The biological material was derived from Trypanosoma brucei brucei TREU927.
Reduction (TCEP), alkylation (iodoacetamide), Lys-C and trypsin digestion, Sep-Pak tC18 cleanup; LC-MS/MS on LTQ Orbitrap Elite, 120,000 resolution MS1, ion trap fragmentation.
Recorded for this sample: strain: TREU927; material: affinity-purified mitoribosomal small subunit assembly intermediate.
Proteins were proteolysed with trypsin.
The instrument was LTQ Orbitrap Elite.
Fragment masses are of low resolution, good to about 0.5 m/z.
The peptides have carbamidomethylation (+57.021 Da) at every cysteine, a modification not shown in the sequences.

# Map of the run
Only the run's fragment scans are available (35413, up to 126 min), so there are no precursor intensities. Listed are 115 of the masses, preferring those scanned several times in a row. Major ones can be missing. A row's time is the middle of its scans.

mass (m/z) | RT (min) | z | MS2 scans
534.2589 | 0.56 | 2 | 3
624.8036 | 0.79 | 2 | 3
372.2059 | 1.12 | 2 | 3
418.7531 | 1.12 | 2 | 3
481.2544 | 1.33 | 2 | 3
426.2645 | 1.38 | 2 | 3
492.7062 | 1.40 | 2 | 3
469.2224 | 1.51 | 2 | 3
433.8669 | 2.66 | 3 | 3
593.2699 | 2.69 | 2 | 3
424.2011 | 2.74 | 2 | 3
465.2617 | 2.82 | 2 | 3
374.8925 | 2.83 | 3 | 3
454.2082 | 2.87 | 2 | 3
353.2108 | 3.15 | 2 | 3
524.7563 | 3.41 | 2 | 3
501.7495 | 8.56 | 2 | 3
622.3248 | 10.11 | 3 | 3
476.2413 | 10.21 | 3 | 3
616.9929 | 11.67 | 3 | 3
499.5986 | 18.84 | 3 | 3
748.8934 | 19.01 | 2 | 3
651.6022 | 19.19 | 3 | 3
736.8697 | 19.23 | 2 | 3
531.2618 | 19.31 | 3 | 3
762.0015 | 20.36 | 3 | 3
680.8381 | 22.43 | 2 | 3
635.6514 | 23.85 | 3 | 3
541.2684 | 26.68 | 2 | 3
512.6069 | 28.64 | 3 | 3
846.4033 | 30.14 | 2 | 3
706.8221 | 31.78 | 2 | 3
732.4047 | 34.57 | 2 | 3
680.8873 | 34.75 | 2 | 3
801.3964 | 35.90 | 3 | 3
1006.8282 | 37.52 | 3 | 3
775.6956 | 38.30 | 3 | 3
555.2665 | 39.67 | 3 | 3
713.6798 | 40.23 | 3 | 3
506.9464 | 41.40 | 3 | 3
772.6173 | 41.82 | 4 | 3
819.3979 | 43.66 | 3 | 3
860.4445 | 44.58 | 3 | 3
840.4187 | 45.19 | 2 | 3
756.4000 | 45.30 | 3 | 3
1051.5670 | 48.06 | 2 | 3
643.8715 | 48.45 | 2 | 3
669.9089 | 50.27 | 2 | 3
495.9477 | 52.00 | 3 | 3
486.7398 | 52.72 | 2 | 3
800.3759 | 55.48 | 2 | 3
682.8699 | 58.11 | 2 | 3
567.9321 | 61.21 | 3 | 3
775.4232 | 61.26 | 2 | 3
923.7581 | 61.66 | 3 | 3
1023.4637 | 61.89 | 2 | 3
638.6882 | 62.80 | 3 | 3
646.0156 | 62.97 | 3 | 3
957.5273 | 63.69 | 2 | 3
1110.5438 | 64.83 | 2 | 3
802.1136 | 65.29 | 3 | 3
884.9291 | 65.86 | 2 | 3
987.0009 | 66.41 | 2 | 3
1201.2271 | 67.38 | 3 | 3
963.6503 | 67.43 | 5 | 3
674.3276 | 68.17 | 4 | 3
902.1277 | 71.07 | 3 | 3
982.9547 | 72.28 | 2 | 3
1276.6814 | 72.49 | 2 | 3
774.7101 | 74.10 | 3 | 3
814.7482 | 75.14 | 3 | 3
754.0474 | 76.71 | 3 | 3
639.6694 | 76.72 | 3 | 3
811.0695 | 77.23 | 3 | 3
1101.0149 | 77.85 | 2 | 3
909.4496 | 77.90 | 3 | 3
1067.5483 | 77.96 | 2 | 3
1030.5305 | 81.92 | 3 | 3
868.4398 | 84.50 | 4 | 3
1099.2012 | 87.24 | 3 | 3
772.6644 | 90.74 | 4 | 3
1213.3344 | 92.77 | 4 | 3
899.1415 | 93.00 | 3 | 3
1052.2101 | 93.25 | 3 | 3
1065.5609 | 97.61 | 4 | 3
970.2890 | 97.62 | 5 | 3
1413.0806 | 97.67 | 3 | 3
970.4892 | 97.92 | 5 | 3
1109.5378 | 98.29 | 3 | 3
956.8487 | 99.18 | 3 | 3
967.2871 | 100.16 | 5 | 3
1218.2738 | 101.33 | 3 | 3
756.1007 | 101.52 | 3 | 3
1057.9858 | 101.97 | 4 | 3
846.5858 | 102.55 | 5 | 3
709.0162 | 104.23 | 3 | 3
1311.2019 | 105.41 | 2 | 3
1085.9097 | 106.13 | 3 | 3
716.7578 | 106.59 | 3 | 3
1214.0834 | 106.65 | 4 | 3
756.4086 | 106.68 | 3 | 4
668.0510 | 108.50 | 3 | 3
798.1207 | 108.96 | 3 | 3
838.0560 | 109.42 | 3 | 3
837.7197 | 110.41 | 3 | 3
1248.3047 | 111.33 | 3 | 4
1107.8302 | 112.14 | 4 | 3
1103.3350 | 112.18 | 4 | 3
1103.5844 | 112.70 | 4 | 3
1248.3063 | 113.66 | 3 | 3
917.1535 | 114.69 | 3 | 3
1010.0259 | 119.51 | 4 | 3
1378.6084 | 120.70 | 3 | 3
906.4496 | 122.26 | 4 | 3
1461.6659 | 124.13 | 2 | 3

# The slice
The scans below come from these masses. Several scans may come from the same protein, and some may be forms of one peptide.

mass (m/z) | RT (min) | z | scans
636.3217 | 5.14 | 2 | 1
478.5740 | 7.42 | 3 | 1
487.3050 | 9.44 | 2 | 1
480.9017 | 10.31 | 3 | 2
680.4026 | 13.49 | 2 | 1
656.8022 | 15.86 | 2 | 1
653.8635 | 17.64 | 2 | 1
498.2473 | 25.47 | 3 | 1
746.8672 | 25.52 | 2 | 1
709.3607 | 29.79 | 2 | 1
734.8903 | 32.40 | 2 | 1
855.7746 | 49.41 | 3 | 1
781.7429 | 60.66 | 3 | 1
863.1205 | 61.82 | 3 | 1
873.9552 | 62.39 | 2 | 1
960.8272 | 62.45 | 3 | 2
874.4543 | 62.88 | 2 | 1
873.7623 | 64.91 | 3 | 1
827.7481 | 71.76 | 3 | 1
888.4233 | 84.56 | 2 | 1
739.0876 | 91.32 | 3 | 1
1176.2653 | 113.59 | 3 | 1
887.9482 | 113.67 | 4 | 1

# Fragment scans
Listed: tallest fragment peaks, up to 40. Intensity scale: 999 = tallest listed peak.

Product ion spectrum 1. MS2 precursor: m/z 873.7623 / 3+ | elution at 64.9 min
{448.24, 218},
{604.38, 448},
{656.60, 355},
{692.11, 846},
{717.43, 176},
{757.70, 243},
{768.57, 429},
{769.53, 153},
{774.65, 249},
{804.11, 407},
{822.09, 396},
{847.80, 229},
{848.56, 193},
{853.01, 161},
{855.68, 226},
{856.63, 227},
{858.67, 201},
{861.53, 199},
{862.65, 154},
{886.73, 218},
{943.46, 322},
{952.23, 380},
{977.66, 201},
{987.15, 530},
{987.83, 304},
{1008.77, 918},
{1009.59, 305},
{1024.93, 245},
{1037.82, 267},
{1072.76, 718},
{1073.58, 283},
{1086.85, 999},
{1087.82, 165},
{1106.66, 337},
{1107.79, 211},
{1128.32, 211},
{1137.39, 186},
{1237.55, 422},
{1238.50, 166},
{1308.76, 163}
What it could be:
1. PLHQPDRDIPAAAMEEMLGVWDK (0.90)
Source protein: RNA editing complex protein MP63 (Tb10.6k15.2310, Q38AE3)
Assignments:
m/z 448.24: y3
m/z 604.38: y5
m/z 717.43: y6
m/z 977.66: y8
m/z 1106.66: y9
m/z 1237.55: y10
m/z 1308.76: y11
m/z 774.65: y14^2+
m/z 804.11: y21^3+
m/z 656.60: b12^2+
m/z 692.11: b13^2+
m/z 757.70: b14^2+
m/z 822.09: b15^2+
m/z 886.73: b16^2+
m/z 952.23: b17^2+
m/z 1008.77: b18^2+
m/z 1086.85: b20^2+
m/z 1072.76: y19^2+ or b9
m/z 1107.79: y9 13C
m/z 1238.50: y10 13C

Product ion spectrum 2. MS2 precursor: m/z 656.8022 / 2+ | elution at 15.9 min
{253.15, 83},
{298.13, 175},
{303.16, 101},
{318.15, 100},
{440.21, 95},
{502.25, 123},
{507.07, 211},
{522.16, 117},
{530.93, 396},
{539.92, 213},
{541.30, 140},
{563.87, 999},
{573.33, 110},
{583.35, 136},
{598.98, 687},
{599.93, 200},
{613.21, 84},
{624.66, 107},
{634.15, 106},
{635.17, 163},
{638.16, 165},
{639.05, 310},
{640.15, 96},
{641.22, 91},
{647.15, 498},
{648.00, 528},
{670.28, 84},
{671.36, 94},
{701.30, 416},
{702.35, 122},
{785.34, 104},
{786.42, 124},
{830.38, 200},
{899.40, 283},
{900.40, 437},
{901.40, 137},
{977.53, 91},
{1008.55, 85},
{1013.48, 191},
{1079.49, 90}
What it could be:
1. FSTFEGAAMHSK (0.99)
Source protein: RNA editing complex protein MP63 (Tb10.6k15.2310, Q38AE3)
Assignments:
m/z 502.25: y4
m/z 573.33: y5
m/z 701.30: y7
m/z 830.38: y8
m/z 977.53: y9
m/z 539.92: y10^2+
m/z 583.35: y11^2+
m/z 1079.49: b10
m/z 530.93: y10-H2O^2+
m/z 318.15: b3-H2O
m/z 648.00: precursor-H2O^2+
m/z 702.35: y7 13C

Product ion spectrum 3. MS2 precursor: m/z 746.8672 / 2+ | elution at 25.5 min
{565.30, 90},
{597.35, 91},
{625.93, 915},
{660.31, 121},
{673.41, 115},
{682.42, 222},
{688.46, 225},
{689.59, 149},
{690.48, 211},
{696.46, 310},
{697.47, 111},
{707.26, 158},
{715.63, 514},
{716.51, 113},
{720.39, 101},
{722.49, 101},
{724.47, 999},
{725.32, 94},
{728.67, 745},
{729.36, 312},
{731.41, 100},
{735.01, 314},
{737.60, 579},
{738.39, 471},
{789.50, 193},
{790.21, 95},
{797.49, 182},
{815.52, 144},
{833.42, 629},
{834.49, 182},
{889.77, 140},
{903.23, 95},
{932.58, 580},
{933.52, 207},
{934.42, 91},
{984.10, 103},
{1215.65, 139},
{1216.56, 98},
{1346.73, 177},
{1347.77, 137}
What it could be:
1. LEGNFVHSTMVMK (0.99)
Source protein: RNA editing complex protein MP63 (Tb10.6k15.2310, Q38AE3)
Assignments:
m/z 696.46: y6
m/z 833.42: y7
m/z 932.58: y8
m/z 597.35: y10^2+
m/z 625.93: y11^2+
m/z 690.48: y12^2+
m/z 660.31: b6
m/z 797.49: b7
m/z 1215.65: b11
m/z 1346.73: b12
m/z 815.52: y7-H2O
m/z 737.60: precursor-H2O^2+
m/z 697.47: y6 13C
m/z 834.49: y7 13C
m/z 933.52: y8 13C
m/z 1216.56: b11 13C
m/z 1347.77: b12 13C

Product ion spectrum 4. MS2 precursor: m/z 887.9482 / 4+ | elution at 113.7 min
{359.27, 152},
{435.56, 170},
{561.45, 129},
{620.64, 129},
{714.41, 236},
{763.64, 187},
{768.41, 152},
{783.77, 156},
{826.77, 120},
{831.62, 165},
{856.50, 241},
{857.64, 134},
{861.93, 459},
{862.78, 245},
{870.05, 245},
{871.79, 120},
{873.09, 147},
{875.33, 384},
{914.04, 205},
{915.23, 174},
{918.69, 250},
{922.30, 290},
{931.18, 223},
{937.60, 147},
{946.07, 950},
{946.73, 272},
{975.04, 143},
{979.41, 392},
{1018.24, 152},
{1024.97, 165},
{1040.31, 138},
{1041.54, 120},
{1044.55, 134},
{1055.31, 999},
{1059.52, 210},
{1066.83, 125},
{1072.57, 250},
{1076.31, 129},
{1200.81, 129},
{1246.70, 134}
What it could be:
1. TEGVDLVFTDDALWEIASIAAHINSTVQNIGAR + a sodium ion in place of a proton (+21.982 Da) (site open) (0.40)
Source protein: ATP-dependent protease ATPase subunit HslU1 (HslU1, Q57VB1), if the peptide is right
Assignments:
m/z 1059.52: y10
m/z 826.77: y16^2+
m/z 861.93: y17^2+
m/z 918.69: y18^2+
m/z 946.07: y26^3+
m/z 1055.31: y29^3+
m/z 714.41: b7
m/z 914.04: b16^2+
m/z 359.27: a4
m/z 1076.31: y20^2+ or b20-H2O^2+

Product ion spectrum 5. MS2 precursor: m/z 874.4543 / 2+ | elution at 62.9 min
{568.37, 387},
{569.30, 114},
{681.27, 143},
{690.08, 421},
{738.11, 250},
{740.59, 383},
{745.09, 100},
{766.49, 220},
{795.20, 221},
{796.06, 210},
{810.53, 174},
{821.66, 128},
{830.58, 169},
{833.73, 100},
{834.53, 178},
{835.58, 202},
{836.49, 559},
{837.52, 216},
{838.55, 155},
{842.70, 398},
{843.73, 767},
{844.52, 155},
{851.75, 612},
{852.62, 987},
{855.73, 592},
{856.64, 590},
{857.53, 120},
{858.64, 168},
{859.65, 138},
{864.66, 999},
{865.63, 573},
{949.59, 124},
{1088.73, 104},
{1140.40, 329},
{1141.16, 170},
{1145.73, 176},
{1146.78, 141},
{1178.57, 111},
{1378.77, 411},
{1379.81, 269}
What it could be:
1. APVTPFGQLPMFGQTR via the M+1 peak (0.60)
Source protein: RNA editing complex protein MP63 (Tb10.6k15.2310, Q38AE3), if the peptide is right
Assignments:
m/z 836.49: y7
m/z 949.59: y8
m/z 1378.77: y12
m/z 690.08: y12^2+
m/z 740.59: y13^2+
m/z 864.66: precursor-H2O^2+
m/z 837.52: y7 13C
m/z 1379.81: y12 13C

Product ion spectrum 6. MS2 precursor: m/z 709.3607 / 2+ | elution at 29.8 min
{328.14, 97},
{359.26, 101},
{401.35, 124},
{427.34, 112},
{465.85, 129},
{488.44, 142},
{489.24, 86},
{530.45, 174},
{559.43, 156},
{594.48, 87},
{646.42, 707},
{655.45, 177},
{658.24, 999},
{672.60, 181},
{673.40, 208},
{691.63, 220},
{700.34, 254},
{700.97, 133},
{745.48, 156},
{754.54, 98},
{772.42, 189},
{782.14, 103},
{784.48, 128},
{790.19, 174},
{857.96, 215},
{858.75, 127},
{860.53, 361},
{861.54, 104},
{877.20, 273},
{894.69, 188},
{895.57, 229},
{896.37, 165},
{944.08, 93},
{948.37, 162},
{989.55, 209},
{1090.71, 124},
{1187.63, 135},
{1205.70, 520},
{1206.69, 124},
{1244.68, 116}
What it could be:
1. IVDTEDVSAEALR (0.99)
Source protein: ATP-dependent protease ATPase subunit HslU1 (HslU1, Q57VB1)
Assignments:
m/z 359.26: y3
m/z 488.44: y4
m/z 559.43: y5
m/z 646.42: y6
m/z 745.48: y7
m/z 860.53: y8
m/z 989.55: y9
m/z 1090.71: y10
m/z 1205.70: y11
m/z 328.14: b3
m/z 673.40: b6
m/z 772.42: b7
m/z 1187.63: y11-H2O
m/z 655.45: b6-H2O
m/z 401.35: a4
m/z 530.45: a5
m/z 700.34: precursor-H2O^2+
m/z 861.54: y8 13C
m/z 1206.69: y11 13C

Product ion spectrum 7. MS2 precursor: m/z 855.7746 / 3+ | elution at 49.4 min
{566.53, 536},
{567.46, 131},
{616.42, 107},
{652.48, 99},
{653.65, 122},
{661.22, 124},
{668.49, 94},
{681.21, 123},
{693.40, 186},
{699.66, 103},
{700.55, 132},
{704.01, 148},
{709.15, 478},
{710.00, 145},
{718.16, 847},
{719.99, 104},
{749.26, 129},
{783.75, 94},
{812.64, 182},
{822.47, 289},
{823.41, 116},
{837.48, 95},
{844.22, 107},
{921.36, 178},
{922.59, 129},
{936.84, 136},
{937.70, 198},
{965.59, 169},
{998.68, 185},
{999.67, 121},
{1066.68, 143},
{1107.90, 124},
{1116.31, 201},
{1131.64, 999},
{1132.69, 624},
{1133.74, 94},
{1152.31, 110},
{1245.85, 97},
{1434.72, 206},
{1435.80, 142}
What it could be:
1. GHQASAEGVQQDLLPLVEGTTVSTK (0.90)
Source protein: ATP-dependent protease ATPase subunit HslU1 (HslU1, Q57VB1)
Assignments:
m/z 693.40: y7
m/z 822.47: y8
m/z 921.36: y9
m/z 1131.64: y11
m/z 566.53: y11^2+
m/z 681.21: b7
m/z 837.48: b9
m/z 661.22: b13^2+
m/z 1434.72: b14
m/z 718.16: b14^2+
m/z 1066.68: b21^2+
m/z 1116.31: b22^2+
m/z 998.68: y19-H2O^2+
m/z 1245.85: y24-H2O^2+
m/z 652.48: b13-H2O^2+
m/z 709.15: b14-H2O^2+
m/z 965.59: b19^2+ or b10
m/z 823.41: y8 13C
m/z 1132.69: y11 13C
m/z 1435.80: b14 13C

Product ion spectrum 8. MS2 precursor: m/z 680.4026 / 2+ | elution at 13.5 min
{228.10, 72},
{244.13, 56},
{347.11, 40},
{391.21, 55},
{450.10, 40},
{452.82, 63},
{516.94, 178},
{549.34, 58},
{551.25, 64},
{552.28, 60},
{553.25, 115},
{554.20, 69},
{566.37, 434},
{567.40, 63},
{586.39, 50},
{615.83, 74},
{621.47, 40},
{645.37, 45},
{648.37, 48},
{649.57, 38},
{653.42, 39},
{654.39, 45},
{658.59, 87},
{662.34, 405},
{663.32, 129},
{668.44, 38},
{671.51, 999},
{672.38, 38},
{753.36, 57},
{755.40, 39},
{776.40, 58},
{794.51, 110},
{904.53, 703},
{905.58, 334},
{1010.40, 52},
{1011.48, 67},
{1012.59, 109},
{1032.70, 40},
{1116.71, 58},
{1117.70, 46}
What it could be:
1. EVVKPLQPPQPK (0.99)
Source protein: RNA editing complex protein MP63 (Tb10.6k15.2310, Q38AE3)
Assignments:
m/z 244.13: y2
m/z 566.37: y5
m/z 904.53: y8
m/z 452.82: y8^2+
m/z 1032.70: y9
m/z 516.94: y9^2+
m/z 615.83: y11^2+
m/z 553.25: b5
m/z 794.51: b7
m/z 1116.71: b10
m/z 549.34: y5-NH3
m/z 648.37: b6-H2O
m/z 776.40: b7-H2O
m/z 671.51: precursor-H2O^2+
m/z 567.40: y5 13C
m/z 905.58: y8 13C
m/z 1117.70: b10 13C

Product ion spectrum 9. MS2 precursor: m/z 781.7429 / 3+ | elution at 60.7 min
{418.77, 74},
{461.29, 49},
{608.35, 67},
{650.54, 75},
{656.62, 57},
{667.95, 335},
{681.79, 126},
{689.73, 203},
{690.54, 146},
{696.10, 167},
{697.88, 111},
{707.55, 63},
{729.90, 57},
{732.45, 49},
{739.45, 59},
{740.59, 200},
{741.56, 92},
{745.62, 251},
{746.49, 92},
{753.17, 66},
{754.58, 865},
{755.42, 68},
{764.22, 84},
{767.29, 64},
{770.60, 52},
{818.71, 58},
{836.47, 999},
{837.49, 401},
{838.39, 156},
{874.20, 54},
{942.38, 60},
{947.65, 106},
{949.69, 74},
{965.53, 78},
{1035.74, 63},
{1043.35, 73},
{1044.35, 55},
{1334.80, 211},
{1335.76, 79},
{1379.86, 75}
What it could be:
1. EEPLKAPVTPFGQLPMFGQTR (0.99)
Source protein: RNA editing complex protein MP63 (Tb10.6k15.2310, Q38AE3)
Assignments:
m/z 461.29: y4
m/z 608.35: y5
m/z 739.45: y6
m/z 836.47: y7
m/z 418.77: y7^2+
m/z 949.69: y8
m/z 740.59: y13^2+
m/z 874.20: y16^2+
m/z 1043.35: y19^2+
m/z 696.10: y19^3+
m/z 965.53: b9
m/z 697.88: b13^2+
m/z 754.58: b14^2+
m/z 947.65: b9-H2O
m/z 745.62: b14-H2O^2+
m/z 837.49: y7 13C

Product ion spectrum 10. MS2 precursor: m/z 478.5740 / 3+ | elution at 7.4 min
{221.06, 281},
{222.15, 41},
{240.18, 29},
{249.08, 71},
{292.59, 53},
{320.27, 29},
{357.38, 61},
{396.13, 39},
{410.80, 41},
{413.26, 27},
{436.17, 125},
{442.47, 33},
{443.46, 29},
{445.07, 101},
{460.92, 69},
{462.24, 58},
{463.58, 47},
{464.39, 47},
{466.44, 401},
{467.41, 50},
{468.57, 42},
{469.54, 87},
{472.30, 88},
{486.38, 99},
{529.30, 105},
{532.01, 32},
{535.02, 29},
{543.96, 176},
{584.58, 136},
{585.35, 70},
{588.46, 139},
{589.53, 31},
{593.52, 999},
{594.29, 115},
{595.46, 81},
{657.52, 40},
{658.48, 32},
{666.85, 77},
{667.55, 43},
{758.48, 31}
What it could be:
1. TFVDEEERRPR (0.98)
Source protein: RNA editing complex protein MP63 (Tb10.6k15.2310, Q38AE3)
Assignments:
m/z 584.58: y4
m/z 486.38: y7^2+
m/z 543.96: y8^2+
m/z 593.52: y9^2+
m/z 320.27: a3

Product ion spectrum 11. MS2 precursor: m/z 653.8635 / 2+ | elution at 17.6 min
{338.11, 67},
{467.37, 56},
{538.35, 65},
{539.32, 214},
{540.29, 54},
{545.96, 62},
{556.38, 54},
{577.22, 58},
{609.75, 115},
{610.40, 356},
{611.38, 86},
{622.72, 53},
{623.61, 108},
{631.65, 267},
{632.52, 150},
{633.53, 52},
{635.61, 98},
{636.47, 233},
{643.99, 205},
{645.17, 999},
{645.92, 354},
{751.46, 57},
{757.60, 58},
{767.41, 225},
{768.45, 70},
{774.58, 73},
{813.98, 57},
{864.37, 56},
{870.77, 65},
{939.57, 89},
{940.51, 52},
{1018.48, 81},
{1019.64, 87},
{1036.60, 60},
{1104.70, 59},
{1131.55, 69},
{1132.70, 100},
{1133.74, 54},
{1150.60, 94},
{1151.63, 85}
What it could be:
1. RNATIFASGTLR (0.99)
Source protein: RNA editing complex protein MP63 (Tb10.6k15.2310, Q38AE3)
Assignments:
m/z 751.46: y7
m/z 1036.60: y10
m/z 1150.60: y11
m/z 556.38: b5
m/z 774.58: b7
m/z 1019.64: b10
m/z 1132.70: b11
m/z 538.35: b5-H2O
m/z 539.32: b5-NH3
m/z 757.60: b7-NH3
m/z 1104.70: a11
m/z 645.17: precursor-H2O^2+
m/z 540.29: b5-NH3 13C
m/z 1151.63: y11 13C

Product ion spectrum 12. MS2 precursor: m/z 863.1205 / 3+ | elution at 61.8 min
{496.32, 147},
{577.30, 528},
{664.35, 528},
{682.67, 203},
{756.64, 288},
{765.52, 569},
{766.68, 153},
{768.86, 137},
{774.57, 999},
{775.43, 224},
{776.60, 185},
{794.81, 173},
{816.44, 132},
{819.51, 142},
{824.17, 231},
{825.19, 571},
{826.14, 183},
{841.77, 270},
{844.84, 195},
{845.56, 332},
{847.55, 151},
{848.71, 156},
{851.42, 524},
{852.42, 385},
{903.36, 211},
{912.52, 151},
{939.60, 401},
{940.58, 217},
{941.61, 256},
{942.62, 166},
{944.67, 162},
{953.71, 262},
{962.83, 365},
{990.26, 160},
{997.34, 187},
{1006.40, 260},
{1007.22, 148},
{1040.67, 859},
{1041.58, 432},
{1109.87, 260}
What it could be:
1. KGVPDLPAYVPSPVDLSSTSPFGTR (0.90)
Source protein: RNA editing complex protein MP63 (Tb10.6k15.2310, Q38AE3)
Assignments:
m/z 577.30: y5
m/z 664.35: y6
m/z 765.52: y7
m/z 939.60: y9
m/z 682.67: y13^2+
m/z 774.57: y15^2+
m/z 824.17: y16^2+
m/z 941.61: b9
m/z 1040.67: b10
m/z 768.86: b15^2+
m/z 825.19: b16^2+
m/z 962.83: b19^2+
m/z 1006.40: b20^2+
m/z 953.71: b19-H2O^2+
m/z 997.34: b20-H2O^2+
m/z 766.68: y7 13C
m/z 940.58: y9 13C
m/z 942.62: b9 13C
m/z 1041.58: b10 13C

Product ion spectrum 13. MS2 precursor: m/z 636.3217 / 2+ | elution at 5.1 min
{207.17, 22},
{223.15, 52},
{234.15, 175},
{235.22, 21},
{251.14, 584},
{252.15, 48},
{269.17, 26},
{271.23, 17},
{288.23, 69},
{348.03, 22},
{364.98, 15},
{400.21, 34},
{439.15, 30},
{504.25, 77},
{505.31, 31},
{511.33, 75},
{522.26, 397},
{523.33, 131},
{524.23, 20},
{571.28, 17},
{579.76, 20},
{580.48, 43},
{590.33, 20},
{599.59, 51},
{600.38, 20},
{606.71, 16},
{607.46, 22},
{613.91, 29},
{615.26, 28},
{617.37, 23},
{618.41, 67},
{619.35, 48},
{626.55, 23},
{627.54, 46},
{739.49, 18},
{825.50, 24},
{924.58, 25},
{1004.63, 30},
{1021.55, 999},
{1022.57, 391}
What it could be:
1. LHPVYEASNNK (0.98)
Source protein: RNA editing complex protein MP63 (Tb10.6k15.2310, Q38AE3)
Assignments:
m/z 825.50: y7
m/z 924.58: y8
m/z 1021.55: y9
m/z 511.33: y9^2+
m/z 251.14: b2
m/z 739.49: b6
m/z 1004.63: y9-NH3
m/z 234.15: b2-NH3
m/z 223.15: a2
m/z 627.54: precursor-H2O^2+
m/z 1022.57: y9 13C

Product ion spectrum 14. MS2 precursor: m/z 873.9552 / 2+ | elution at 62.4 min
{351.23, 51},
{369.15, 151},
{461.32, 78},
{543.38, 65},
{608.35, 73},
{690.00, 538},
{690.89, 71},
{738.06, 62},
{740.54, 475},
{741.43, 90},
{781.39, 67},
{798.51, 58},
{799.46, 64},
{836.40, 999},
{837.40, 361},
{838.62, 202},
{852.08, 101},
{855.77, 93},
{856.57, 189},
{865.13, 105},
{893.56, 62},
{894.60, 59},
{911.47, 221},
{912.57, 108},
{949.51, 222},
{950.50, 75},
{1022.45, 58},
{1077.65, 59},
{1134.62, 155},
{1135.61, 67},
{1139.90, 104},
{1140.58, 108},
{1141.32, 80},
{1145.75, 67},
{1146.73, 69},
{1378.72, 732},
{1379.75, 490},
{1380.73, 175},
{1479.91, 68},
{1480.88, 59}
Against scan 9, the neutral mass is about 596.31 Da lighter. Recurring here: that scan's y4, y5, y7, y8 and y13^2+. Moved by the same mass: that scan's b9 to 369.15 (b4 here).
What it could be:
1. APVTPFGQLPMFGQTR (0.99)
Source protein: RNA editing complex protein MP63 (Tb10.6k15.2310, Q38AE3)
Assignments:
m/z 461.32: y4
m/z 608.35: y5
m/z 836.40: y7
m/z 949.51: y8
m/z 1077.65: y9
m/z 1134.62: y10
m/z 1378.72: y12
m/z 690.00: y12^2+
m/z 1479.91: y13
m/z 740.54: y13^2+
m/z 369.15: b4
m/z 798.51: b8
m/z 911.47: b9
m/z 351.23: b4-H2O
m/z 781.39: b8-NH3
m/z 893.56: b9-H2O
m/z 865.13: precursor-H2O^2+
m/z 837.40: y7 13C
m/z 912.57: b9 13C
m/z 950.50: y8 13C
m/z 1135.61: y10 13C
m/z 1379.75: y12 13C
m/z 1480.88: y13 13C

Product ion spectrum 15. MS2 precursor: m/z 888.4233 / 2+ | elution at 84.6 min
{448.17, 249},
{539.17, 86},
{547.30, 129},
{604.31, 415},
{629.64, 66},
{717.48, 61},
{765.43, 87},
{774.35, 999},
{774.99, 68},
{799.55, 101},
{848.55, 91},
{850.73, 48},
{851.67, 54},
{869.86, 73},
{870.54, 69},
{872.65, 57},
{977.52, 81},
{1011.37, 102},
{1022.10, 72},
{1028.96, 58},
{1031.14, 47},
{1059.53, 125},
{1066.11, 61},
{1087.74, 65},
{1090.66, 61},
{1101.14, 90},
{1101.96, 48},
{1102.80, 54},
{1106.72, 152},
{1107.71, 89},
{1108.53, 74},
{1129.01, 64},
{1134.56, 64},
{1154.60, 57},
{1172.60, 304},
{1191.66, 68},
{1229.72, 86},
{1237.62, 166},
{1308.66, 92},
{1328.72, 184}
Compared with scan 1, this peptide measures about 843.43 Da lighter. The peaks in common include scan 1's y3, y5, y6, y8, y9, y10, y11 and y14^2+.
What it could be:
1. DIPAAAMEEMLGVWDK (0.99)
Source protein: RNA editing complex protein MP63 (Tb10.6k15.2310, Q38AE3)
Assignments:
m/z 448.17: y3
m/z 547.30: y4
m/z 604.31: y5
m/z 717.48: y6
m/z 848.55: y7
m/z 977.52: y8
m/z 1106.72: y9
m/z 1237.62: y10
m/z 1308.66: y11
m/z 774.35: y14^2+
m/z 539.17: b6
m/z 799.55: b8
m/z 1059.53: b10
m/z 1172.60: b11
m/z 1229.72: b12
m/z 1328.72: b13
m/z 765.43: y14-H2O^2+
m/z 1154.60: b11-H2O
m/z 1107.71: y9 13C

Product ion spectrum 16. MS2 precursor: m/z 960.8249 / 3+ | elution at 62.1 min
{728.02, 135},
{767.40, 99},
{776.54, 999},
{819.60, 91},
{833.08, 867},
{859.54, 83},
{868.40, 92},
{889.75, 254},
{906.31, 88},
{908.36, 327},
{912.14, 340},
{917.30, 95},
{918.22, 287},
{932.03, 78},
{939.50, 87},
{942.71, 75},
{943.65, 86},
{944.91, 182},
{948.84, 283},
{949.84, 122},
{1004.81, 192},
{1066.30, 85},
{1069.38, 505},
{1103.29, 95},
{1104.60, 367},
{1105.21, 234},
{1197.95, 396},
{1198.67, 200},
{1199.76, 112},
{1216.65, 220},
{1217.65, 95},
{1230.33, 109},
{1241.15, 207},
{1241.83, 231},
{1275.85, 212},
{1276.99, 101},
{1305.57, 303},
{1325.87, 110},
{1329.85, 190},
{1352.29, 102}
What it could be:
1. SAIGASWAETELIPHAQCVSNITIVGR (0.99)
Source protein: RNA editing complex protein MP63 (Tb10.6k15.2310, Q38AE3)
Assignments:
m/z 859.54: y8
m/z 728.02: y13^2+
m/z 776.54: y14^2+
m/z 833.08: y15^2+
m/z 889.75: y16^2+
m/z 1004.81: y18^2+
m/z 1069.38: y19^2+
m/z 1104.60: y20^2+
m/z 1197.95: y21^2+
m/z 1241.15: y22^2+
m/z 1305.57: y24^2+
m/z 908.36: y25^3+
m/z 932.03: y26^3+
m/z 1216.65: b12
m/z 1329.85: b13
m/z 1275.85: b24^2+
m/z 1198.67: b12-H2O
m/z 1199.76: b12-H2O 13C
m/z 1217.65: b12 13C

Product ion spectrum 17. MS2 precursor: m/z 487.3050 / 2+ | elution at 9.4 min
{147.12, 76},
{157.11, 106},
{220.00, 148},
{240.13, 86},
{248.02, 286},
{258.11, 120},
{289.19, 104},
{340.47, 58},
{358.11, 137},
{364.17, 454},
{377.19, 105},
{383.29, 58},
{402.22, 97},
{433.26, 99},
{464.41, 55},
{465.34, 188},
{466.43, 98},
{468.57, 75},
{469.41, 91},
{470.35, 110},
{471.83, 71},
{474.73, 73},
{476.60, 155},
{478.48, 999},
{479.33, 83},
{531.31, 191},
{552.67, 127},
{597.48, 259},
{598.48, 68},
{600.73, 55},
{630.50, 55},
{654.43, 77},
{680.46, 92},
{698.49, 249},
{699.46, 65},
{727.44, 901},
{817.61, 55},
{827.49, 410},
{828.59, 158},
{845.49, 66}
What it could be:
1. RLITITEK (0.85)
Source protein: ATP-dependent protease ATPase subunit HslU1 (HslU1, Q57VB1)
Assignments:
m/z 147.12: y1
m/z 377.19: y3
m/z 817.61: y7
m/z 383.29: b3
m/z 597.48: b5
m/z 698.49: b6
m/z 827.49: b7
m/z 258.11: y2-H2O
m/z 680.46: b6-H2O
m/z 478.48: precursor-H2O^2+
m/z 598.48: b5 13C
m/z 699.46: b6 13C
m/z 828.59: b7 13C

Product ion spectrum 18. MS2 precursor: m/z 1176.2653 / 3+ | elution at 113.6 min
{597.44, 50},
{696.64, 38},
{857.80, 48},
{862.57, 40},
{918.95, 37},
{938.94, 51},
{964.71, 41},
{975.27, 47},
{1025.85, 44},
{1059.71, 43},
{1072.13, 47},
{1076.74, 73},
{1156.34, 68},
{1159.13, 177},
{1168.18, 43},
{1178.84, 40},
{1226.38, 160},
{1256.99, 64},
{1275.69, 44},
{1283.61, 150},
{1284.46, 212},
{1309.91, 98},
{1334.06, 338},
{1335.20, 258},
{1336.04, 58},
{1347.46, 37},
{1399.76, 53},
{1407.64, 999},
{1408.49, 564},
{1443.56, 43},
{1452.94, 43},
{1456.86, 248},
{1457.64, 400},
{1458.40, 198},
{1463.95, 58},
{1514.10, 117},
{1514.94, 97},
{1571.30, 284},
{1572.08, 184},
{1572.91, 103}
What it could be:
1. TEGVDLVFTDDALWEIASIAAHINSTVQNIGAR (0.90)
Source protein: ATP-dependent protease ATPase subunit HslU1 (HslU1, Q57VB1)
Assignments:
m/z 1309.91: y12
m/z 1168.18: y22^2+
m/z 1283.61: y24^2+
m/z 1334.06: y25^2+
m/z 1407.64: y26^2+
m/z 1456.86: y27^2+
m/z 1159.13: y22-H2O^2+

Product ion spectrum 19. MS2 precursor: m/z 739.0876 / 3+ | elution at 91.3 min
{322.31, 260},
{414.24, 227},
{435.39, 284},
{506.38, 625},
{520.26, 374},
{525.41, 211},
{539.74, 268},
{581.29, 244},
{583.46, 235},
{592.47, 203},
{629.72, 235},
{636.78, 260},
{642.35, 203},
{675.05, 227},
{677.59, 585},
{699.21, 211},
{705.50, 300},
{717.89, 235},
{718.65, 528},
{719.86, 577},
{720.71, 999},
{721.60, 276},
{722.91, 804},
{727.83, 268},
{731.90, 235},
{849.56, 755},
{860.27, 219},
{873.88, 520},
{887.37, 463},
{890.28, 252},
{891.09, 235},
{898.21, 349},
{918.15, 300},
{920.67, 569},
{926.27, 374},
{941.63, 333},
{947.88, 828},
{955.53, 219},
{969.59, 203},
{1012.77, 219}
What it could be:
1. FKPLALGEVINLAEDVAIFR (0.90)
Source protein: NADH-cytochrome b5 reductase (Tb11.01.7190, Q381N0)
Assignments:
m/z 322.31: y2
m/z 435.39: y3
m/z 506.38: y4
m/z 849.56: y7
m/z 920.67: y8
m/z 955.53: b9
m/z 947.88: b18^2+
m/z 675.05: b13-H2O^2+

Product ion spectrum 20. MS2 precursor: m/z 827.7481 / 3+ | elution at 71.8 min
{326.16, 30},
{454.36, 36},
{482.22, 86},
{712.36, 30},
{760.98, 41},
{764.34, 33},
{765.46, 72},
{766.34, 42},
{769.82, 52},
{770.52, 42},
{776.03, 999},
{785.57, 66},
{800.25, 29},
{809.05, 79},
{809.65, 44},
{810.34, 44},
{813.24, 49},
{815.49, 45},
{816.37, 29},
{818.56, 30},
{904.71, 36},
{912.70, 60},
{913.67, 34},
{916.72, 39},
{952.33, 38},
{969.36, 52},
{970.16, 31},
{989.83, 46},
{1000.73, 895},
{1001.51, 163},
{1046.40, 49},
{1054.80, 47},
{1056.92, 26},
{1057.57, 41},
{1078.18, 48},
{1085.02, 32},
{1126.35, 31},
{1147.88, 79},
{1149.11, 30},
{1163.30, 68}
What it could be:
1. GVPDLPAYVPSPVDLSSTSPFGTR with a sodium ion in place of a proton (+21.982 Da); the site is not settled (0.40)
Source protein: RNA editing complex protein MP63 (Tb10.6k15.2310, Q38AE3), if the peptide is right
Assignments:
m/z 765.46: y7
m/z 916.72: y17^2+
m/z 1000.73: y19^2+
m/z 1163.30: y22^2+
m/z 482.22: b5
m/z 815.49: b16^2+
m/z 766.34: y7 13C

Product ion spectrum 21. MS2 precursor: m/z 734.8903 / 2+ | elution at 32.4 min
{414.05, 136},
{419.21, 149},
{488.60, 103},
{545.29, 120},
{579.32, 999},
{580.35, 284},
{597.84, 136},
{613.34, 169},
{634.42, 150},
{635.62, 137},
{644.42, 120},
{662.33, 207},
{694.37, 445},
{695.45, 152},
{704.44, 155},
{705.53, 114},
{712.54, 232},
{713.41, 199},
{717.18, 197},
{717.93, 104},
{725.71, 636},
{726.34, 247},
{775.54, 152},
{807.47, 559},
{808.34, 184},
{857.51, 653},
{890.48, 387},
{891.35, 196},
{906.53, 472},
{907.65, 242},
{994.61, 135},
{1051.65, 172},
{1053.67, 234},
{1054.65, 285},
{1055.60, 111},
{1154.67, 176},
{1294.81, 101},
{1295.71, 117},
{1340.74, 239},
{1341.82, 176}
What it could be:
1. KGETFVIDAAYVR (0.99)
Source protein: ATP-dependent protease ATPase subunit HslU1 (HslU1, Q57VB1)
Assignments:
m/z 579.32: y5
m/z 694.37: y6
m/z 807.47: y7
m/z 906.53: y8
m/z 1053.67: y9
m/z 1154.67: y10
m/z 1340.74: y12
m/z 662.33: b6
m/z 775.54: b7
m/z 890.48: b8
m/z 1294.81: b12
m/z 419.21: y3-H2O
m/z 545.29: b5-H2O
m/z 644.42: b6-H2O
m/z 634.42: a6
m/z 725.71: precursor-H2O^2+
m/z 580.35: y5 13C
m/z 695.45: y6 13C
m/z 808.34: y7 13C
m/z 891.35: b8 13C
m/z 907.65: y8 13C
m/z 1341.82: y12 13C

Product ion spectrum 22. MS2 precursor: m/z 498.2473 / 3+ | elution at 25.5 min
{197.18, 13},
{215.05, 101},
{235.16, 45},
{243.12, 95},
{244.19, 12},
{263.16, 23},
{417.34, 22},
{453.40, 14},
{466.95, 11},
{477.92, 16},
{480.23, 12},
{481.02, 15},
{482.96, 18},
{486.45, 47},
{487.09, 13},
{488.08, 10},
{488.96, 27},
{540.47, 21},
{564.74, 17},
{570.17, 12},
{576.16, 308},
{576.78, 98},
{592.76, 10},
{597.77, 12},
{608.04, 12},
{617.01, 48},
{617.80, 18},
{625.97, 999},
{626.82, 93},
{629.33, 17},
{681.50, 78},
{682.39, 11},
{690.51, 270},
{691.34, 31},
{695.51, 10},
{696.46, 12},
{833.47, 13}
What it could be:
1. LEGNFVHSTMVMK (0.99)
Source protein: RNA editing complex protein MP63 (Tb10.6k15.2310, Q38AE3)
Assignments:
m/z 417.34: y7^2+
m/z 540.47: y9^2+
m/z 625.97: y11^2+
m/z 690.51: y12^2+
m/z 243.12: b2
m/z 617.01: y11-H2O^2+
m/z 681.50: y12-H2O^2+
m/z 215.05: a2

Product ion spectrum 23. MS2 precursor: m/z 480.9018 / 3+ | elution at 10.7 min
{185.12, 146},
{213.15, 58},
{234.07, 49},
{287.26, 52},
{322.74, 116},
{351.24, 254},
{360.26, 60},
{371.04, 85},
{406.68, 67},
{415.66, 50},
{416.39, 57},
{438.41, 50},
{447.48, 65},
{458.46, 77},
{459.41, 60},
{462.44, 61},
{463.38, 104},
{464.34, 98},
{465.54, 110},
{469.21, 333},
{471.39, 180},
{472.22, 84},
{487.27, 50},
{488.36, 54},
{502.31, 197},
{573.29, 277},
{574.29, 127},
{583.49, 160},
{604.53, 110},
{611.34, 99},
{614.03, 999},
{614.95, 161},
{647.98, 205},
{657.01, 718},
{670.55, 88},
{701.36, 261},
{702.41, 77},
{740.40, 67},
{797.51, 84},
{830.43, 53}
Against scan 2, the neutral mass is about 128.09 Da heavier. Recurring here: that scan's y4, y5, y7, y8 and y11^2+.
What it could be:
1. KFSTFEGAAMHSK (0.99)
Source protein: RNA editing complex protein MP63 (Tb10.6k15.2310, Q38AE3)
Assignments:
m/z 234.07: y2
m/z 502.31: y4
m/z 573.29: y5
m/z 287.26: y5^2+
m/z 322.74: y6^2+
m/z 701.36: y7
m/z 351.24: y7^2+
m/z 830.43: y8
m/z 415.66: y8^2+
m/z 583.49: y11^2+
m/z 657.01: y12^2+
m/z 611.34: b5
m/z 740.40: b6
m/z 797.51: b7
m/z 604.53: b11^2+
m/z 406.68: y8-H2O^2+
m/z 371.04: b6^2+ or y3
m/z 647.98: b12^2+ or y12-H2O^2+
m/z 574.29: y5 13C
m/z 702.41: y7 13C

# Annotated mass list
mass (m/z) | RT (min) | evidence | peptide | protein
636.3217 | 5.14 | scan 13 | LHPVYEASNNK | RNA editing complex protein MP63 (Q38AE3)
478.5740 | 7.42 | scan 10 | TFVDEEERRPR | RNA editing complex protein MP63 (Q38AE3)
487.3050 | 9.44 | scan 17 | RLITITEK | HslU1
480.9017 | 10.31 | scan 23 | KFSTFEGAAMHSK | RNA editing complex protein MP63 (Q38AE3)
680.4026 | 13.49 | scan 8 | EVVKPLQPPQPK | RNA editing complex protein MP63 (Q38AE3)
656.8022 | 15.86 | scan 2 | FSTFEGAAMHSK | RNA editing complex protein MP63 (Q38AE3)
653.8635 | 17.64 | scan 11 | RNATIFASGTLR | RNA editing complex protein MP63 (Q38AE3)
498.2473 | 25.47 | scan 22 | LEGNFVHSTMVMK | RNA editing complex protein MP63 (Q38AE3)
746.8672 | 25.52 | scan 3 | LEGNFVHSTMVMK | RNA editing complex protein MP63 (Q38AE3)
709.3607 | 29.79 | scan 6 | IVDTEDVSAEALR | HslU1
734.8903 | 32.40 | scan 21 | KGETFVIDAAYVR | HslU1
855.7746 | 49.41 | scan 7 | GHQASAEGVQQDLLPLVEGTTVSTK | HslU1
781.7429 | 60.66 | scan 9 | EEPLKAPVTPFGQLPMFGQTR | RNA editing complex protein MP63 (Q38AE3)
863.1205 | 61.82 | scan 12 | KGVPDLPAYVPSPVDLSSTSPFGTR | RNA editing complex protein MP63 (Q38AE3)
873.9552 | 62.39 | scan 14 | APVTPFGQLPMFGQTR | RNA editing complex protein MP63 (Q38AE3)
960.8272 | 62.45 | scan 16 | SAIGASWAETELIPHAQCVSNITIVGR | RNA editing complex protein MP63 (Q38AE3)
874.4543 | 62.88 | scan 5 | APVTPFGQLPMFGQTR via the M+1 peak (uncertain) | RNA editing complex protein MP63 (Q38AE3), if the peptide is right
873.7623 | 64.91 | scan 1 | PLHQPDRDIPAAAMEEMLGVWDK | RNA editing complex protein MP63 (Q38AE3)
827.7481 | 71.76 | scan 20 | GVPDLPAYVPSPVDLSSTSPFGTR + a sodium ion in place of a proton (+21.982 Da) (site open) (only a guess) | RNA editing complex protein MP63 (Q38AE3), if the peptide is right
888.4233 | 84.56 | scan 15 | DIPAAAMEEMLGVWDK | RNA editing complex protein MP63 (Q38AE3)
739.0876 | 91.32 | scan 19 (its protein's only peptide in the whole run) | FKPLALGEVINLAEDVAIFR | NADH-cytochrome b5 reductase (Q381N0) (rests on one peptide)
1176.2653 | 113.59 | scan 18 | TEGVDLVFTDDALWEIASIAAHINSTVQNIGAR | HslU1
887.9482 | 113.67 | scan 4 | TEGVDLVFTDDALWEIASIAAHINSTVQNIGAR with a sodium ion in place of a proton (+21.982 Da); the site is not settled (only a guess) | HslU1, if the peptide is right

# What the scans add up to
- Scans 1, 2, 3, 8, 9, 10, 11, 12, 13, 14, 15, 16, 22 and 23: 13 peptides of RNA editing complex protein MP63 (Tb10.6k15.2310, Q38AE3). These scans cover residues 118-128, 136-158, 164-176, 260-292, 416-428, 447-498 and 545-567 of its 587 residues. Scans 5 and 20 may belong here too.
- Scans 6, 7, 17, 18 and 21: 5 peptides of ATP-dependent protease ATPase subunit HslU1 (HslU1, Q57VB1). These scans cover residues 263-275, 300-324, 393-433 and 446-458 of its 475 residues. Scan 4 may belong here too.